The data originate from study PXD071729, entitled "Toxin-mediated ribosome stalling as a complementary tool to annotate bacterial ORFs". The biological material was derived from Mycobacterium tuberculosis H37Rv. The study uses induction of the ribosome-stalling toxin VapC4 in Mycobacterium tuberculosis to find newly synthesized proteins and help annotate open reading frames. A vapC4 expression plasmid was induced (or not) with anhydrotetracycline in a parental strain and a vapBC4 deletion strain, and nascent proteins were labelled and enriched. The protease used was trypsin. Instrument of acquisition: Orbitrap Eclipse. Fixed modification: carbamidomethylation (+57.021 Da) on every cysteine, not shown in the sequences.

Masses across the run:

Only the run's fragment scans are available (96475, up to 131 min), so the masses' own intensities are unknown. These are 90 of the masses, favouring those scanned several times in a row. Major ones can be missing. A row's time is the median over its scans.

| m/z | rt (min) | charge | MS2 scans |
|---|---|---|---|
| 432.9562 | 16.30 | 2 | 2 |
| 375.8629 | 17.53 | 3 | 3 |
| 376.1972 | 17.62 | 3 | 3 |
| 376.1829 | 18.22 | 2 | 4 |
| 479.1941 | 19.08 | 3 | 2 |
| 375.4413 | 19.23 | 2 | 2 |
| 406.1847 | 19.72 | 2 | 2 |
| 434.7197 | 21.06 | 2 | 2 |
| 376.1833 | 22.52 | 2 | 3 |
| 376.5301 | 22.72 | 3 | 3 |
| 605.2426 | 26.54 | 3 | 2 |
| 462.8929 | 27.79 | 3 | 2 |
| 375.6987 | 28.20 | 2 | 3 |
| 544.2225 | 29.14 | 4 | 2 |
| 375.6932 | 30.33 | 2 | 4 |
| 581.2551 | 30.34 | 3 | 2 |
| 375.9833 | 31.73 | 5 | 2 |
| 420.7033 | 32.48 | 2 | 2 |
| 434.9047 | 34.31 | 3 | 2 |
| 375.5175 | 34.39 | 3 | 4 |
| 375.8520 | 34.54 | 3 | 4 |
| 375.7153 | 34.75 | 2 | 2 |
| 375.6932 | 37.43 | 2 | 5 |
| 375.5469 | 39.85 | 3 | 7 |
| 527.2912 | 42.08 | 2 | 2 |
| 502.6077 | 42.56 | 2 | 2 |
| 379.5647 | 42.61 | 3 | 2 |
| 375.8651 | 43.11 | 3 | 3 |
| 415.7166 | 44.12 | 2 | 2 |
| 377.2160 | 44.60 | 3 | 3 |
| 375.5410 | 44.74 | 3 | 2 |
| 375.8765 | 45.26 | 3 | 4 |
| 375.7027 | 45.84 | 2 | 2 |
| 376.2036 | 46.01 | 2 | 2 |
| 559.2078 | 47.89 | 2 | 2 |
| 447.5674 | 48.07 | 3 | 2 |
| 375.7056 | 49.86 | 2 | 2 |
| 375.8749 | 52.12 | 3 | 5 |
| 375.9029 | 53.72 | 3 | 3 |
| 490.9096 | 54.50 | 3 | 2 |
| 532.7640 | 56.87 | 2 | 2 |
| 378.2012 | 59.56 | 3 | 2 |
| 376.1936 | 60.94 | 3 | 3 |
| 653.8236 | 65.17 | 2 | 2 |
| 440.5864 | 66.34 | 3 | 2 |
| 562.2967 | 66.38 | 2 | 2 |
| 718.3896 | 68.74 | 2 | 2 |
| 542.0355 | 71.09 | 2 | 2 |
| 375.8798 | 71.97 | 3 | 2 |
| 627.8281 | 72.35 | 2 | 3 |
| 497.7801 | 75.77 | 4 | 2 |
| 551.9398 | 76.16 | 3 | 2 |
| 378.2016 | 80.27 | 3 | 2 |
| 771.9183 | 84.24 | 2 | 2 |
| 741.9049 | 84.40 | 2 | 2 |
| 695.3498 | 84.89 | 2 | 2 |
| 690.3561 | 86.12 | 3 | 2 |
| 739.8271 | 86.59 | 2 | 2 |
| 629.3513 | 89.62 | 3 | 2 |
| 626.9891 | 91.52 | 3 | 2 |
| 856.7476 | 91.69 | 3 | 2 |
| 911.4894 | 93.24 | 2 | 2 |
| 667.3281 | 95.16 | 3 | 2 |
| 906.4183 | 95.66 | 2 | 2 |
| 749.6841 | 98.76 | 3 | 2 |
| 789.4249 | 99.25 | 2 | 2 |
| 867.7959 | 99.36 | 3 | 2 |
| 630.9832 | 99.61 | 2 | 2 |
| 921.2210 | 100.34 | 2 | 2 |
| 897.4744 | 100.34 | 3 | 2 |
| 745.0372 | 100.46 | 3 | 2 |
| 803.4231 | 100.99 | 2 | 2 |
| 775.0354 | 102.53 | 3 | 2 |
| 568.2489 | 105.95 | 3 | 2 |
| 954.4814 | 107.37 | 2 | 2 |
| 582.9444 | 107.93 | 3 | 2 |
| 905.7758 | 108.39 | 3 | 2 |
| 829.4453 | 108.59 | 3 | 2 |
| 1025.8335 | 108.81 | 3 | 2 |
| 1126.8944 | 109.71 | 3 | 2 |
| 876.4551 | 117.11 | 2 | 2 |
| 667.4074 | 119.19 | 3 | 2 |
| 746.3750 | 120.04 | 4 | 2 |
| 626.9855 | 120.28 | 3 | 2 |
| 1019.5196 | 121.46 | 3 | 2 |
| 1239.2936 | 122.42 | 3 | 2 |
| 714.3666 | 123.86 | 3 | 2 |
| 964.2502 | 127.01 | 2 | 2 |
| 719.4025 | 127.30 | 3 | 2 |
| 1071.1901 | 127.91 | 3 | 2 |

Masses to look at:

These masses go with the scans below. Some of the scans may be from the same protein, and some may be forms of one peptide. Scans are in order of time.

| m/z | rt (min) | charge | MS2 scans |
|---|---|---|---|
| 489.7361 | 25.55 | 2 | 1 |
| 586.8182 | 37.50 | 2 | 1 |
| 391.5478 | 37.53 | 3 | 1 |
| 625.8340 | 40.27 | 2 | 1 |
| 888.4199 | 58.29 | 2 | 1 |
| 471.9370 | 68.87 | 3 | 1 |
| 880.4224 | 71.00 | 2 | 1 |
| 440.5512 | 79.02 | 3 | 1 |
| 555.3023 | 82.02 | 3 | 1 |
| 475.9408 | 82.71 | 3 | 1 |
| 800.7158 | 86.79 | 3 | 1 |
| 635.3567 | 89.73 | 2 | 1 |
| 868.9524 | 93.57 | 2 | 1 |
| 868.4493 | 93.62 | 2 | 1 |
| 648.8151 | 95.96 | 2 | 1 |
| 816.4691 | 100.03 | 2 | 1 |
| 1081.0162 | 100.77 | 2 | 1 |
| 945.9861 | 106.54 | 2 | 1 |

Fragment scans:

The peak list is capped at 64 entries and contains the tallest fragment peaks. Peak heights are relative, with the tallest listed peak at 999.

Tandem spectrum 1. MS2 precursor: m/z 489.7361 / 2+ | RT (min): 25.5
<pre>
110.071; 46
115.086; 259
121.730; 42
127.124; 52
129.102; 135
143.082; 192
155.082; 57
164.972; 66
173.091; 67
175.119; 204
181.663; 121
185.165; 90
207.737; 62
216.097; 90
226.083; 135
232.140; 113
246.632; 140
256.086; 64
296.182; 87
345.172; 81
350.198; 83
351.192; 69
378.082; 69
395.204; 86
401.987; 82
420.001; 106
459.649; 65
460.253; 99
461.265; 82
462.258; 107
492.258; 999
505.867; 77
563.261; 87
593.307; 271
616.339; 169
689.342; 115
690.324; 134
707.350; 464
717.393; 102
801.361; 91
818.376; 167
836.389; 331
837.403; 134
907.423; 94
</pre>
Marked peaks:
175.119 → y1
232.140 → y2
395.204 → y3
492.258 → y4
246.632 → y4²⁺
593.307 → y5
707.350 → y6
836.389 → y7
907.423 → y8
143.082 → b2
689.342 → y6-H2O
690.324 → y6-NH3
345.172 → y6-H2O²⁺
818.376 → y7-H2O
115.086 → a2
216.097 → internal-NT
Putative peptide: AAENTPYGR
How sure: high
Source protein: Conserved protein (Rv0911, I6XA34)

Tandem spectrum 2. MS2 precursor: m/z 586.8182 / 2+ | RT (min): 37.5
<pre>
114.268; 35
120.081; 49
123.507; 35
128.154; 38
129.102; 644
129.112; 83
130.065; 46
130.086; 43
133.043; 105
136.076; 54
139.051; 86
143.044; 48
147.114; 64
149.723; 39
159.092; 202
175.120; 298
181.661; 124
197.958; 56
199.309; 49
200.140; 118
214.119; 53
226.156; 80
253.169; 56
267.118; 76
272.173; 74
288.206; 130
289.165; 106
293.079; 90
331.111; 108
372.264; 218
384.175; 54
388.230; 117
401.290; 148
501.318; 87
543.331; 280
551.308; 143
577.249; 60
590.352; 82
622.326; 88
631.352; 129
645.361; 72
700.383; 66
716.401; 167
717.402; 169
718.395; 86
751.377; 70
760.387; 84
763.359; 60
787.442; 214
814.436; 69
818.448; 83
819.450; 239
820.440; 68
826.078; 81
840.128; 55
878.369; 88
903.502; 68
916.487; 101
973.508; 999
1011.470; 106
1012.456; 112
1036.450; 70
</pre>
Marked peaks:
175.120 → y1
288.206 → y2
645.361 → y5
716.401 → y6
787.442 → y7
916.487 → y8
973.508 → y9
551.308 → y10²⁺
200.140 → b2
Putative peptide: AKGEAAVEEIR
How sure: high
Source protein: Possible oxidoreductase (Rv2263, O53537)

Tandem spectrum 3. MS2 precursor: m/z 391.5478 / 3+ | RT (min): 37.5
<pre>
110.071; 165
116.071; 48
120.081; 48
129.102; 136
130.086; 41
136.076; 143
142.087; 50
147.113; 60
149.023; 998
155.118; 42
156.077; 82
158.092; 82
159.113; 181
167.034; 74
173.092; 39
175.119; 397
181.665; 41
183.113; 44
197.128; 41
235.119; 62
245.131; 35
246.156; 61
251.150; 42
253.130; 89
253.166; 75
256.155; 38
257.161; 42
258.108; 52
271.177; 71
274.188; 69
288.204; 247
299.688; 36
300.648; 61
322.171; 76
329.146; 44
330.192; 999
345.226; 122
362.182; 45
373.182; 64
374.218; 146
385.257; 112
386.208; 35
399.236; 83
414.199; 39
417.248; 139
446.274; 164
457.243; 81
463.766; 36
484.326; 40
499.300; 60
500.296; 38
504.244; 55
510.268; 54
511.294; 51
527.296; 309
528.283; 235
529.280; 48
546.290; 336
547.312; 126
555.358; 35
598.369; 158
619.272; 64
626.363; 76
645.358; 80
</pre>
The same neutral mass as scan 2, at another charge and at about the same time. Recurring here: scan 2's y1, y2 and y5.
Marked peaks:
175.119 → y1
288.204 → y2
417.248 → y3
546.290 → y4
645.358 → y5
257.161 → b3
386.208 → b4
457.243 → b5
528.283 → b6
158.092 → y1-NH3
271.177 → y2-NH3
399.236 → y3-H2O
183.113 → b2-NH3
120.081 → b3-H2O²⁺
510.268 → b6-H2O
258.108 → internal-GEA
329.146 → internal-GEAA
Putative peptide: AKGEAAVEEIR
How sure: high
Source protein: Possible oxidoreductase (Rv2263, O53537)
Apparently also in the isolation window: IREAGVTTAVR (3+), giving y2 274.188, y3 345.226, y4 446.274, b5 527.296, b6 626.363

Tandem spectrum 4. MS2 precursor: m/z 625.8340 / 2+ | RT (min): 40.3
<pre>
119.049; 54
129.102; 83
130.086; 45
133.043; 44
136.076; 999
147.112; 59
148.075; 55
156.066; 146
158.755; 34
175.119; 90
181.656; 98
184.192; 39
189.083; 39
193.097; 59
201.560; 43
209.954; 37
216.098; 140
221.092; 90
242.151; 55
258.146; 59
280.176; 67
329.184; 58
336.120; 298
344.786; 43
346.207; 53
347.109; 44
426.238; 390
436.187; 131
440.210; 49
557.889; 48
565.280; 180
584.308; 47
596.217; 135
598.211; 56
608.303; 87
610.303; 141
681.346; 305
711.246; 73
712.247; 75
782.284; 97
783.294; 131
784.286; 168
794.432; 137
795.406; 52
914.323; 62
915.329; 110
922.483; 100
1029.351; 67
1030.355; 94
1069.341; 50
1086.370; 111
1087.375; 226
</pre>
Marked peaks:
175.119 → y1
610.303 → y6
681.346 → y7
794.432 → y8
922.483 → y9
216.098 → b2
329.184 → b3
440.210 → b4-NH3
Putative peptide: TNLQIAGPSHGR
How sure: high
Source protein: Possible oxidoreductase (Rv2263, O53537)

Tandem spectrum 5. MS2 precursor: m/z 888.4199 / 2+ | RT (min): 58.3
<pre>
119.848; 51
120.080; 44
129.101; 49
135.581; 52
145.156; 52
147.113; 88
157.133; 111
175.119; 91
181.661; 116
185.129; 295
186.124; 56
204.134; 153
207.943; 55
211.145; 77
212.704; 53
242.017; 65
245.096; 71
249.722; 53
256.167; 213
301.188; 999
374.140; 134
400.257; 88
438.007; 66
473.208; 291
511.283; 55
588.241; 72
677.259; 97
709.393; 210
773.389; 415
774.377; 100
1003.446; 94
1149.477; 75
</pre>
Marked peaks:
147.113 → y1
204.134 → y2
301.188 → y3
400.257 → y4
773.389 → y7
185.129 → b2
256.167 → b3
1003.446 → b11
129.101 → y1-H2O
186.124 → y2-H2O
709.393 → y7-CH4SO
157.133 → a2
245.096 → internal-PM[+15.9949]
374.140 → internal-PM[+15.9949]E
473.208 → internal-LDPM[+15.9949]
Putative peptide: LAAAGGSSCLDPM[+15.9949]EVPGK
How sure: fairly high
Source protein: Conserved protein (Rv0911, I6XA34)

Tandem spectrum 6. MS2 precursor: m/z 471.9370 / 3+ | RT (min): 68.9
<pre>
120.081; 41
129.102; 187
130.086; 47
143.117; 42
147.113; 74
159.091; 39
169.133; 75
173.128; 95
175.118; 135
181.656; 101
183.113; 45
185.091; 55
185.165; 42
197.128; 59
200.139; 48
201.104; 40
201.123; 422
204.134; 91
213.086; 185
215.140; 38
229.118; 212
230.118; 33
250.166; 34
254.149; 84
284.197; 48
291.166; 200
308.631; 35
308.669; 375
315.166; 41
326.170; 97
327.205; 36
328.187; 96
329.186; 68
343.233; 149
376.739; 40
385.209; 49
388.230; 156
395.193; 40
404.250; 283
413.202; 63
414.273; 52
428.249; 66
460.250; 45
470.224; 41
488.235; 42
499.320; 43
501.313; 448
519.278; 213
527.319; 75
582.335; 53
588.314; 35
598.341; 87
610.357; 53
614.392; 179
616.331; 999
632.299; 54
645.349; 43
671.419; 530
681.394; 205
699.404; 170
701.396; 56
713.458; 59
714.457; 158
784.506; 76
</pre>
Marked peaks:
147.113 → y1
204.134 → y2
291.166 → y3
404.250 → y4
519.278 → y5
616.331 → y6
308.669 → y6²⁺
200.139 → b2
315.166 → b3
428.249 → b4
527.319 → b5
699.404 → b7
129.102 → y1-H2O
130.086 → y1-NH3
183.113 → b2-NH3
681.394 → b7-H2O
499.320 → a5
284.197 → internal-LVA
326.170 → internal-PDL
413.202 → internal-TVPD
470.224 → internal-PDLSG
Putative peptide: AKDLVATVPDLSGK
How sure: high
Source protein: Possible oxidoreductase (Rv2263, O53537)
Apparently also in the isolation window: DLVLSAPVK (2+), giving b2 229.118, b3 328.187, y3 343.233, y4 414.273, y7 713.458

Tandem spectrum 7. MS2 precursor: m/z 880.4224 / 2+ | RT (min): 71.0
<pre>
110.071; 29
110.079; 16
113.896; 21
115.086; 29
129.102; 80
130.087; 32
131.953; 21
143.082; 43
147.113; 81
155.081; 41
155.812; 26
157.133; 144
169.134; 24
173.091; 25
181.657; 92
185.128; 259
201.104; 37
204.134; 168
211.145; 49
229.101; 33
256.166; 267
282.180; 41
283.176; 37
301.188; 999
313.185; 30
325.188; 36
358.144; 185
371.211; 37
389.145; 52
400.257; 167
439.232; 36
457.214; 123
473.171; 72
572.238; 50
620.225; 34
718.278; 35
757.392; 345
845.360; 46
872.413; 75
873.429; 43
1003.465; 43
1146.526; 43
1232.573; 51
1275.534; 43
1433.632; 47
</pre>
Relative to scan 5, this peptide measures about 15.99 Da lighter. The peaks in common include scan 5's b2, b3, y1, y2, y3 and y4. Shifted by that mass: that scan's y7 to 757.392.
Marked peaks:
147.113 → y1
204.134 → y2
301.188 → y3
400.257 → y4
757.392 → y7
872.413 → y8
1232.573 → y11
1433.632 → y14
185.128 → b2
256.166 → b3
129.102 → y1-H2O
130.087 → y1-NH3
283.176 → y3-H2O
157.133 → a2
115.086 → internal-AA-CO
143.082 → internal-AA
155.081 → internal-PG
229.101 → internal-PM
358.144 → internal-PME
457.214 → internal-LDPM
473.171 → internal-DPME
Putative peptide: LAAAGGSSCLDPMEVPGK
How sure: high
Source protein: Conserved protein (Rv0911, I6XA34)

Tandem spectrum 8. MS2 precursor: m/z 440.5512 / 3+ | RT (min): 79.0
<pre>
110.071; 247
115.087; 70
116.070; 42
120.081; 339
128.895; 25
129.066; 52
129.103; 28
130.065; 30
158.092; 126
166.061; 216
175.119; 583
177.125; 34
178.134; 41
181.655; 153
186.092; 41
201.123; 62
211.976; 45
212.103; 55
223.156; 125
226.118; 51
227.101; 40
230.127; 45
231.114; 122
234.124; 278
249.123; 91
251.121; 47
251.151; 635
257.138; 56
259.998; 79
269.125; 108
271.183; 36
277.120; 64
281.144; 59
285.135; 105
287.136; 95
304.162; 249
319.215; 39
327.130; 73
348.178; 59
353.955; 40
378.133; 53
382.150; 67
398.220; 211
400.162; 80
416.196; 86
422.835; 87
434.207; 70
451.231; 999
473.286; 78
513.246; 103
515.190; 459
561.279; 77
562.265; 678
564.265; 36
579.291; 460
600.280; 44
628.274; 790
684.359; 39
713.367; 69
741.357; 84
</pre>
Marked peaks:
175.119 → y1
304.162 → y2
451.231 → y3
226.118 → y3²⁺
579.291 → y4
251.151 → b2
398.220 → b3
513.246 → b4
628.274 → b5
741.357 → b6
158.092 → y1-NH3
287.136 → y2-NH3
434.207 → y3-NH3
561.279 → y4-H2O
562.265 → y4-NH3
281.144 → y4-H2O²⁺
564.265 → b9-H2O²⁺
223.156 → a2
600.280 → a5
713.367 → a6
249.123 → internal-FE-CO
257.138 → internal-HF-CO
277.120 → internal-FE
285.135 → internal-HF
378.133 → internal-FDD
400.162 → internal-HFD
515.190 → internal-HFDD
110.071 → H immonium
120.081 → F immonium
Putative peptide: IHFDDLQFER
How sure: high
Source protein: Possible oxidoreductase (Rv2263, O53537)

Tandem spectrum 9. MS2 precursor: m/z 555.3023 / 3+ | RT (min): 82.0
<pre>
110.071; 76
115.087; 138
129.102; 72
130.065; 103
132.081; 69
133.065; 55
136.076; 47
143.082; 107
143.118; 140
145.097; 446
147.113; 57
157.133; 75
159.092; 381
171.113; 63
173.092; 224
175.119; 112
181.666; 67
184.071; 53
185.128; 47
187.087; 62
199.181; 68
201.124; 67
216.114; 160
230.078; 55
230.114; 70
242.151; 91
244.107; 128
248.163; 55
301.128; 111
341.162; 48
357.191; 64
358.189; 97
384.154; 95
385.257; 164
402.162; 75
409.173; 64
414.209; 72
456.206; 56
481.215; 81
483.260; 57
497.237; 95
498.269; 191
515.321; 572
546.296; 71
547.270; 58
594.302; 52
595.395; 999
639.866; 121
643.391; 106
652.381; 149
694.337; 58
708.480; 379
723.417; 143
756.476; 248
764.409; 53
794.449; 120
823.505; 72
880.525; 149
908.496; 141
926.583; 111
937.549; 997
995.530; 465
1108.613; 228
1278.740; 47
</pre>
Marked peaks:
147.113 → y1
248.163 → y2
515.321 → y5
652.381 → y6
723.417 → y7
794.449 → y8
908.496 → y9
995.530 → y10
498.269 → y10²⁺
1108.613 → y11
639.866 → y13²⁺
143.082 → b2
129.102 → y1-H2O
201.124 → y4-NH3²⁺
546.296 → y11-NH3²⁺
115.087 → a2
301.128 → internal-GWG
357.191 → internal-WGI
110.071 → H immonium
159.092 → W immonium
Putative peptide: AAGWGIISNAAHPGLTK
How sure: high
Source protein: Possible oxidoreductase (Rv2263, O53537)
Apparently also in the isolation window: TAGGDLPLPLR (2+), giving b2 173.092, y1 175.119, b3 230.114, y3 385.257, b5 402.162, y5 595.395, y6 708.480, y7 823.505, y8 880.525, y9 937.549

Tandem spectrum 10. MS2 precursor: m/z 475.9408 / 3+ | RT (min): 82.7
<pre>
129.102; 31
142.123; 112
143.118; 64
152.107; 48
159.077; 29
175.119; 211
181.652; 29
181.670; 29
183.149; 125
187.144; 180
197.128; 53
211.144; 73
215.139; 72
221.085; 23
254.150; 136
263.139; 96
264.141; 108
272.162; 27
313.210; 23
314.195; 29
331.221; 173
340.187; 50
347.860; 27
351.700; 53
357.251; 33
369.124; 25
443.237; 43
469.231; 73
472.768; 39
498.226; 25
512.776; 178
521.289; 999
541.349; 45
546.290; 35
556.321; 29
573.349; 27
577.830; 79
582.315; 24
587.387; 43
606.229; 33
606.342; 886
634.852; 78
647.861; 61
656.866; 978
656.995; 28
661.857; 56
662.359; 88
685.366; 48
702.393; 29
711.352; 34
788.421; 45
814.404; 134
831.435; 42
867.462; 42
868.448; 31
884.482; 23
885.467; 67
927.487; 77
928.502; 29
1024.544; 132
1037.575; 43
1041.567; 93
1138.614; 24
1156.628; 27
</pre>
Marked peaks:
175.119 → y1
331.221 → y2
573.349 → y4
702.393 → y5
351.700 → y5²⁺
831.435 → y6
472.768 → y7²⁺
1041.567 → y8
521.289 → y8²⁺
577.830 → y9²⁺
606.342 → y10²⁺
656.866 → y11²⁺
215.139 → b2
272.162 → b3
313.210 → y2-H2O
314.195 → y2-NH3
443.237 → y3-NH3
556.321 → y4-NH3
685.366 → y5-NH3
814.404 → y6-NH3
927.487 → y7-NH3
1024.544 → y8-NH3
512.776 → y8-NH3²⁺
647.861 → y11-H2O²⁺
197.128 → b2-H2O
254.150 → b3-H2O
187.144 → a2
159.077 → internal-TG
183.149 → internal-LP-CO
211.144 → internal-LP
340.187 → internal-PLE
469.231 → internal-PLEE
582.315 → internal-PLEEI
Putative peptide: ITGLPLEEIERR
How sure: high
Source protein: Phosphatase Rv3376 (Rv3376, P9WMS5)

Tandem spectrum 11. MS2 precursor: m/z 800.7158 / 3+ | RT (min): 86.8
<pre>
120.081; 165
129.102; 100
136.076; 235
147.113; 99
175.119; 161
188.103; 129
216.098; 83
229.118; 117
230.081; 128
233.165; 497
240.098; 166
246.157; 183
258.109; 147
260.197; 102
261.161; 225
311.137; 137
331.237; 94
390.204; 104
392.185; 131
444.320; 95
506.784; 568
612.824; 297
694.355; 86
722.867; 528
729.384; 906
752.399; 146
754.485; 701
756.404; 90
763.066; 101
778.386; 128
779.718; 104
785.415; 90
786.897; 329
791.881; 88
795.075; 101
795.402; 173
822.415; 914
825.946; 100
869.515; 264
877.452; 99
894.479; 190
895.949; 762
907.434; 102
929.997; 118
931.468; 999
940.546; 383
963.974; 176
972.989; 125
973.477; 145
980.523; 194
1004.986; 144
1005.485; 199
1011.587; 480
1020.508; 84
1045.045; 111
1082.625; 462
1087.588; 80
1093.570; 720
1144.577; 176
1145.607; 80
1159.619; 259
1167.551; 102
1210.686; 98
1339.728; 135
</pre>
Marked peaks:
175.119 → y1
246.157 → y2
188.103 → y3²⁺
785.415 → y7
506.784 → y9²⁺
612.824 → y11²⁺
694.355 → y12²⁺
722.867 → y13²⁺
786.897 → y14²⁺
822.415 → y15²⁺
895.949 → y16²⁺
931.468 → y17²⁺
1004.986 → y18²⁺
229.118 → b2
392.185 → b3
778.386 → y14-NH3²⁺
972.989 → y18-CH4SO²⁺
120.081 → F immonium
136.076 → Y immonium
1005.485 → y18²⁺+i
Putative peptide: LDYM[+15.9949]AFAQGYPDARPALEEAR
How sure: high
Source protein: Phosphatase Rv3376 (Rv3376, P9WMS5)
Apparently also in the isolation window: FIEQAAADPNVLAIK (2+), giving y1 147.113, y2 260.197, b2 261.161, y3 331.237, b3 390.204, y4 444.320, y7 754.485, y8 869.515, y9 940.546, y10 1011.587, y11 1082.625, y12 1210.686, y13 1339.728

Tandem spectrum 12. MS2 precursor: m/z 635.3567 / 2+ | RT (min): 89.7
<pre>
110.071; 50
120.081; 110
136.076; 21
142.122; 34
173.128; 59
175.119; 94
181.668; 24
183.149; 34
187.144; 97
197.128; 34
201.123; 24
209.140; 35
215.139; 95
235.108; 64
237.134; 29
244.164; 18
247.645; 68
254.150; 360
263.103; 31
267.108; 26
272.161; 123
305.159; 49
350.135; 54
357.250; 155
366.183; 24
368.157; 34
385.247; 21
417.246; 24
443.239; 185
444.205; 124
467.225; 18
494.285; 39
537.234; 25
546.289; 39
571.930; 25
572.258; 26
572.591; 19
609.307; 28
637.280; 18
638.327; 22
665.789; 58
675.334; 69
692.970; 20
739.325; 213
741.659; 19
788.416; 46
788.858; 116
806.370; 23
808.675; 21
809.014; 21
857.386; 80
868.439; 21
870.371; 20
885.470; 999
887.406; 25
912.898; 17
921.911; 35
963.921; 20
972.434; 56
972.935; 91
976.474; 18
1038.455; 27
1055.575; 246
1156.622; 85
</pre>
Against scan 10, the neutral mass is about 156.10 Da lighter. The peaks in common include that scan's b2, b3 and y1. Shifted by that mass, divided by the ion's charge: scan 10's y4 to 417.246 (y3 here), y5 to 546.289 (y4 here), y6 to 675.334 (y5 here), y8 to 885.470 (y7 here), y8²⁺ to 443.239 (y7²⁺ here).
Marked peaks:
175.119 → y1
417.246 → y3
546.289 → y4
675.334 → y5
788.416 → y6
885.470 → y7
443.239 → y7²⁺
1055.575 → y9
1156.622 → y10
215.139 → b2
272.161 → b3
385.247 → b4
868.439 → y7-NH3
197.128 → b2-H2O
254.150 → b3-H2O
187.144 → a2
244.164 → a3
357.250 → a4
Putative peptide: ITGLPLEEIER
How sure: high
Source protein: Phosphatase Rv3376 (Rv3376, P9WMS5)

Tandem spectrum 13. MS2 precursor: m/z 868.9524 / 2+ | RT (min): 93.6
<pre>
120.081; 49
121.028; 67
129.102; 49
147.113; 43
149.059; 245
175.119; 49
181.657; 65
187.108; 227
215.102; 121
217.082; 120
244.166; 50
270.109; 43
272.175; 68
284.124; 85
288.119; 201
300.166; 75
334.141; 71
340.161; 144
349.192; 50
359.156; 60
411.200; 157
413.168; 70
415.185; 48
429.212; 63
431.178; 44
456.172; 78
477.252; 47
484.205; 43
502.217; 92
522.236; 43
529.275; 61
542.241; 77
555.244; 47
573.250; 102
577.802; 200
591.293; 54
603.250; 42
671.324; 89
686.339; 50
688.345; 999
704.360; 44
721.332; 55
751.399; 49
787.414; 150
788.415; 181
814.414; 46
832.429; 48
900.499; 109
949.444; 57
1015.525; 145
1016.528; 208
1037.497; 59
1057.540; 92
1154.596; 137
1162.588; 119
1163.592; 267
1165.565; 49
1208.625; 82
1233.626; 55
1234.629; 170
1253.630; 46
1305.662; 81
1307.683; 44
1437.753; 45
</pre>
Marked peaks:
147.113 → y1
244.166 → y2
751.399 → y7
1208.625 → y11
1307.683 → y12
429.212 → b3
129.102 → y1-H2O
411.200 → b3-H2O
272.175 → a2
Putative peptide: LWEVSEQLTGVSYPK selected as M+1
How sure: fairly high
Source protein: Possible oxidoreductase (Rv2263, O53537)

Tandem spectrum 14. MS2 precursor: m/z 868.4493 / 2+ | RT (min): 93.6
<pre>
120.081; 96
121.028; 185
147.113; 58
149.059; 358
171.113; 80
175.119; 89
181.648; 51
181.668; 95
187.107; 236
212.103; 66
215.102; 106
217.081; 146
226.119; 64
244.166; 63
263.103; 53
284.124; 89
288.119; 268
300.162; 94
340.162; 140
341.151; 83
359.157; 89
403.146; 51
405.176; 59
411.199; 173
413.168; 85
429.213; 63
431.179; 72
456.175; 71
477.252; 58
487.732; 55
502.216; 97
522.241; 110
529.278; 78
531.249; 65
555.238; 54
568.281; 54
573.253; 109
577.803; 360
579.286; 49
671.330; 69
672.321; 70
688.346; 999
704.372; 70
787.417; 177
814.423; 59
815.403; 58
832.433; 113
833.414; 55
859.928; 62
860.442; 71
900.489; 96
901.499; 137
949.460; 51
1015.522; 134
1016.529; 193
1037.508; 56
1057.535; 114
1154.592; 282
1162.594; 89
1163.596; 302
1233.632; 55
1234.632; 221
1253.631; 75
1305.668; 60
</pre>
Marked peaks:
147.113 → y1
244.166 → y2
429.213 → b3
411.199 → b3-H2O
859.928 → parent-NH3²⁺
Putative peptide: LWEVSEQLTGVSYPK
How sure: low
Source protein: Possible oxidoreductase (Rv2263, O53537), if the peptide is right
Apparently also in the isolation window: DVSEAAFDLVPNQAMK (2+), giving b2 215.102, b4 431.179, y4 477.252, b5 502.216, b6 573.253, y6 688.346, y7 787.417, y9 1015.522, y10 1162.594, y11 1233.632

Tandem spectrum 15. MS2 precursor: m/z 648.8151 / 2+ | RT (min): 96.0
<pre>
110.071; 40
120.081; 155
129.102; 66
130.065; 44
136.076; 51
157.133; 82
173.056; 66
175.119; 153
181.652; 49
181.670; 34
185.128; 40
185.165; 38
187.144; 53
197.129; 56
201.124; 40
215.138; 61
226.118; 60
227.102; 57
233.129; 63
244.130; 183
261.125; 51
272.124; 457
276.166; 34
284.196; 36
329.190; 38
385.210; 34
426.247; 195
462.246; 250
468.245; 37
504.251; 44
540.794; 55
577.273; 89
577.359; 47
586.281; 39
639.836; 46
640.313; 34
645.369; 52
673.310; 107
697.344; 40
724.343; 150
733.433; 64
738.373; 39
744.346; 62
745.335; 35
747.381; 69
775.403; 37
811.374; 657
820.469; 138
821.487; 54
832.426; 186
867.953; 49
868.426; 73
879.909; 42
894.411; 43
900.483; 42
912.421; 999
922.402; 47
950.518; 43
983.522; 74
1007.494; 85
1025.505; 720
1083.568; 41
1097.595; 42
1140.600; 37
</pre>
Marked peaks:
175.119 → y1
276.166 → y2
462.246 → y3
577.273 → y4
724.343 → y5
811.374 → y6
912.421 → y7
1025.505 → y8
173.056 → b2
272.124 → b3
385.210 → b4
894.411 → y7-H2O
1007.494 → y8-H2O
504.251 → y8-H2O²⁺
468.245 → b5-H2O
244.130 → a3
187.144 → internal-LT-CO
197.129 → internal-LT-H2O
215.138 → internal-LT
120.081 → F immonium
Putative peptide: DGVLTSFDWTR
How sure: high
Source protein: Phosphatase Rv3376 (Rv3376, P9WMS5)

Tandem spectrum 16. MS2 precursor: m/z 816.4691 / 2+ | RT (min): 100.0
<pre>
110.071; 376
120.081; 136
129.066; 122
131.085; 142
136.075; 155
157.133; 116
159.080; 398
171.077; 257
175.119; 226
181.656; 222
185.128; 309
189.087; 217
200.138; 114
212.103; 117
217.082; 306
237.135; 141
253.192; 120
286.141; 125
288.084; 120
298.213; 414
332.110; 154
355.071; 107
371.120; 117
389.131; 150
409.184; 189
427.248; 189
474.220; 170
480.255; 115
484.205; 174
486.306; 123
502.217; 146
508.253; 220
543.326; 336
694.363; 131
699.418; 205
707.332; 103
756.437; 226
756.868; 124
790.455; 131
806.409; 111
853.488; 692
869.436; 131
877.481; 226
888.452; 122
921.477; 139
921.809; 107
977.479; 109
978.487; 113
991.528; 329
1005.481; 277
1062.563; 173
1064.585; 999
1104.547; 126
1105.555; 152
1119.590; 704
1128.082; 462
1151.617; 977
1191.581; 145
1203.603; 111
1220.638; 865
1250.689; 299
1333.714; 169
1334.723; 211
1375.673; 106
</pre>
Marked peaks:
175.119 → y1
790.455 → y8
877.481 → y9
991.528 → y10
1062.563 → y11
1119.590 → y12
1220.638 → y13
1333.714 → y14
185.128 → b2
298.213 → b3
1203.603 → y13-NH3
157.133 → a2
120.081 → F immonium
1334.723 → y14+i
Putative peptide: LAIITGANSGLGFGLAR selected as M+1
How sure: high
Source protein: Possible oxidoreductase (Rv2263, O53537)

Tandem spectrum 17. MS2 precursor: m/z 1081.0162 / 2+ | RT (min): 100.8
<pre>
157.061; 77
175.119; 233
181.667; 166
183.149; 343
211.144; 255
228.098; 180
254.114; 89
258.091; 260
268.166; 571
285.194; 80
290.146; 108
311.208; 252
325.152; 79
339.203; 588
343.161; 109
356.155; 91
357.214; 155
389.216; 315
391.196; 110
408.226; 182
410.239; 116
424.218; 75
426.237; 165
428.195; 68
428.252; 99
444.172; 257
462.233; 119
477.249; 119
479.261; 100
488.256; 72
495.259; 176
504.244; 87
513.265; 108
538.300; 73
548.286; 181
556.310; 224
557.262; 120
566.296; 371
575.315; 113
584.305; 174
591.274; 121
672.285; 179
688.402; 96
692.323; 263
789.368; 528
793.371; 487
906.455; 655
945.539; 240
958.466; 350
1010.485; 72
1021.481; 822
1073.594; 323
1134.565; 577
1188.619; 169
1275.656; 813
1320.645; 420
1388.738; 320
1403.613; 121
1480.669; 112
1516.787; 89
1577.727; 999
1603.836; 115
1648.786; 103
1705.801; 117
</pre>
Marked peaks:
175.119 → y1
290.146 → y2
389.216 → y3
504.244 → y4
591.274 → y5
692.323 → y6
793.371 → y7
906.455 → y8
1021.481 → y9
1134.565 → y10
1320.645 → y11
1480.669 → y12
1577.727 → y13
789.368 → y13²⁺
1705.801 → y15
958.466 → y17²⁺
343.161 → b4
513.265 → b6
584.305 → b7
157.061 → b2-H2O
228.098 → b3-H2O
325.152 → b4-H2O
495.259 → b6-H2O
566.296 → b7-H2O
556.310 → a7
183.149 → internal-PL-CO
211.144 → internal-PL
258.091 → internal-PC
268.166 → internal-PLG
339.203 → internal-APLG
444.172 → internal-PCW
672.285 → internal-PCWID
Putative peptide: SSAPLGAPCWIDLTTSDVDR
How sure: high
Source protein: Conserved protein (Rv0911, I6XA34)
Apparently also in the isolation window: LTAAMASQISDGASAVLLASER (2+), giving b4 357.214, y3 391.196, y4 462.233, b5 488.256, y5 575.315, y6 688.402, y9 945.539, y11 1073.594, y12 1188.619, y13 1275.656, y14 1388.738, y16 1603.836

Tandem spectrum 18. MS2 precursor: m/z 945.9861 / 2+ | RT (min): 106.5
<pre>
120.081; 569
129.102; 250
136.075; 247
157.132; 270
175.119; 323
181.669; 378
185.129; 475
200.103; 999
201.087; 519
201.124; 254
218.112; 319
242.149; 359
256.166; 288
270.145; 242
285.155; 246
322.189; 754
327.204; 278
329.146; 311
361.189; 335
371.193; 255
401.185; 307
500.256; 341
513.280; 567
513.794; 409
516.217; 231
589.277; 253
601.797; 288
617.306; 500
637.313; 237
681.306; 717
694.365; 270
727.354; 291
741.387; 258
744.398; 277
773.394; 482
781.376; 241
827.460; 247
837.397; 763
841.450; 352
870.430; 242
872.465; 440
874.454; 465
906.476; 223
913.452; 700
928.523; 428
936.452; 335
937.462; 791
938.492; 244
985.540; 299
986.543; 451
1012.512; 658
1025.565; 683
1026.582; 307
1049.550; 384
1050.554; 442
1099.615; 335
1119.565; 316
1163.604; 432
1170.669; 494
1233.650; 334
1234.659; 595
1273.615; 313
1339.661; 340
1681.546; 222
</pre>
Marked peaks:
218.112 → y2
185.129 → b2
256.166 → b3
327.204 → b4
913.452 → b10
1012.512 → b11
1273.615 → b13
200.103 → y2-H2O
201.087 → y2-NH3
157.132 → a2
937.462 → parent-NH3²⁺
285.155 → internal-AAAA
329.146 → internal-AAAD
361.189 → internal-VFN
401.185 → internal-PM[+15.9949]GV
500.256 → internal-PM[+15.9949]GVV
120.081 → F immonium
Putative peptide: LAAAADPM[+15.9949]GVVFNLSSLQA
How sure: fairly high
Source protein: Conserved protein (Rv0911, I6XA34)
Apparently also in the isolation window: ALGEADVALIVGVPM[+15.9949]DFR (2+), giving y1 175.119, b3 242.149, y2 322.189, b4 371.193, y5 681.306, y7 837.397, y9 1049.550

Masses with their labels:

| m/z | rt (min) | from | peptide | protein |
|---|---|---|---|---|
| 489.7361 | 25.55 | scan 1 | AAENTPYGR | Conserved protein (I6XA34) |
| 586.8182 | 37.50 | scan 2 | AKGEAAVEEIR | Possible oxidoreductase (O53537) |
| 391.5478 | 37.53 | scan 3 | AKGEAAVEEIR | Possible oxidoreductase (O53537) |
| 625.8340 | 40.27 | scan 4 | TNLQIAGPSHGR | Possible oxidoreductase (O53537) |
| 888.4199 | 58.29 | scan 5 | LAAAGGSSCLDPM[+15.9949]EVPGK | Conserved protein (I6XA34) |
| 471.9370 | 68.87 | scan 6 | AKDLVATVPDLSGK | Possible oxidoreductase (O53537) |
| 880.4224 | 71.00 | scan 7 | LAAAGGSSCLDPMEVPGK | Conserved protein (I6XA34) |
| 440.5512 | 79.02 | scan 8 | IHFDDLQFER | Possible oxidoreductase (O53537) |
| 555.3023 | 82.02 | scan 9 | AAGWGIISNAAHPGLTK | Possible oxidoreductase (O53537) |
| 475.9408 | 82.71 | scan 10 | ITGLPLEEIERR | Rv3376 |
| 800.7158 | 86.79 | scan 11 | LDYM[+15.9949]AFAQGYPDARPALEEAR | Rv3376 |
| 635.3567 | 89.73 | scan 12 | ITGLPLEEIER | Rv3376 |
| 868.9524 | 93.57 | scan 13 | LWEVSEQLTGVSYPK selected as M+1 | Possible oxidoreductase (O53537) |
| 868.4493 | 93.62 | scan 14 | LWEVSEQLTGVSYPK (uncertain) | Possible oxidoreductase (O53537), if the peptide is right |
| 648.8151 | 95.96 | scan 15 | DGVLTSFDWTR | Rv3376 |
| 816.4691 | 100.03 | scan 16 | LAIITGANSGLGFGLAR selected as M+1 | Possible oxidoreductase (O53537) |
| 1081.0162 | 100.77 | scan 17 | SSAPLGAPCWIDLTTSDVDR | Conserved protein (I6XA34) |
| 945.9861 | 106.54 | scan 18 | LAAAADPM[+15.9949]GVVFNLSSLQA | Conserved protein (I6XA34) |

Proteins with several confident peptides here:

- Scans 1, 5, 7, 17 and 18: 4 peptides of Conserved protein (Rv0911, I6XA34). These scans cover residues 5-24, 89-106 and 230-257 of its 257 residues.
- Scans 2, 3, 4, 6, 8, 9, 13 and 16: 7 peptides of Possible oxidoreductase (Rv2263, O53537). These scans cover residues 2-32, 49-59, 159-168, 196-224 and 301-315 of its 317 residues. Scan 14 may belong here too.
- Scans 10, 11, 12 and 15: 4 peptides of Phosphatase Rv3376 (Rv3376, P9WMS5). These scans cover residues 11-21, 29-40 and 84-104 of its 217 residues.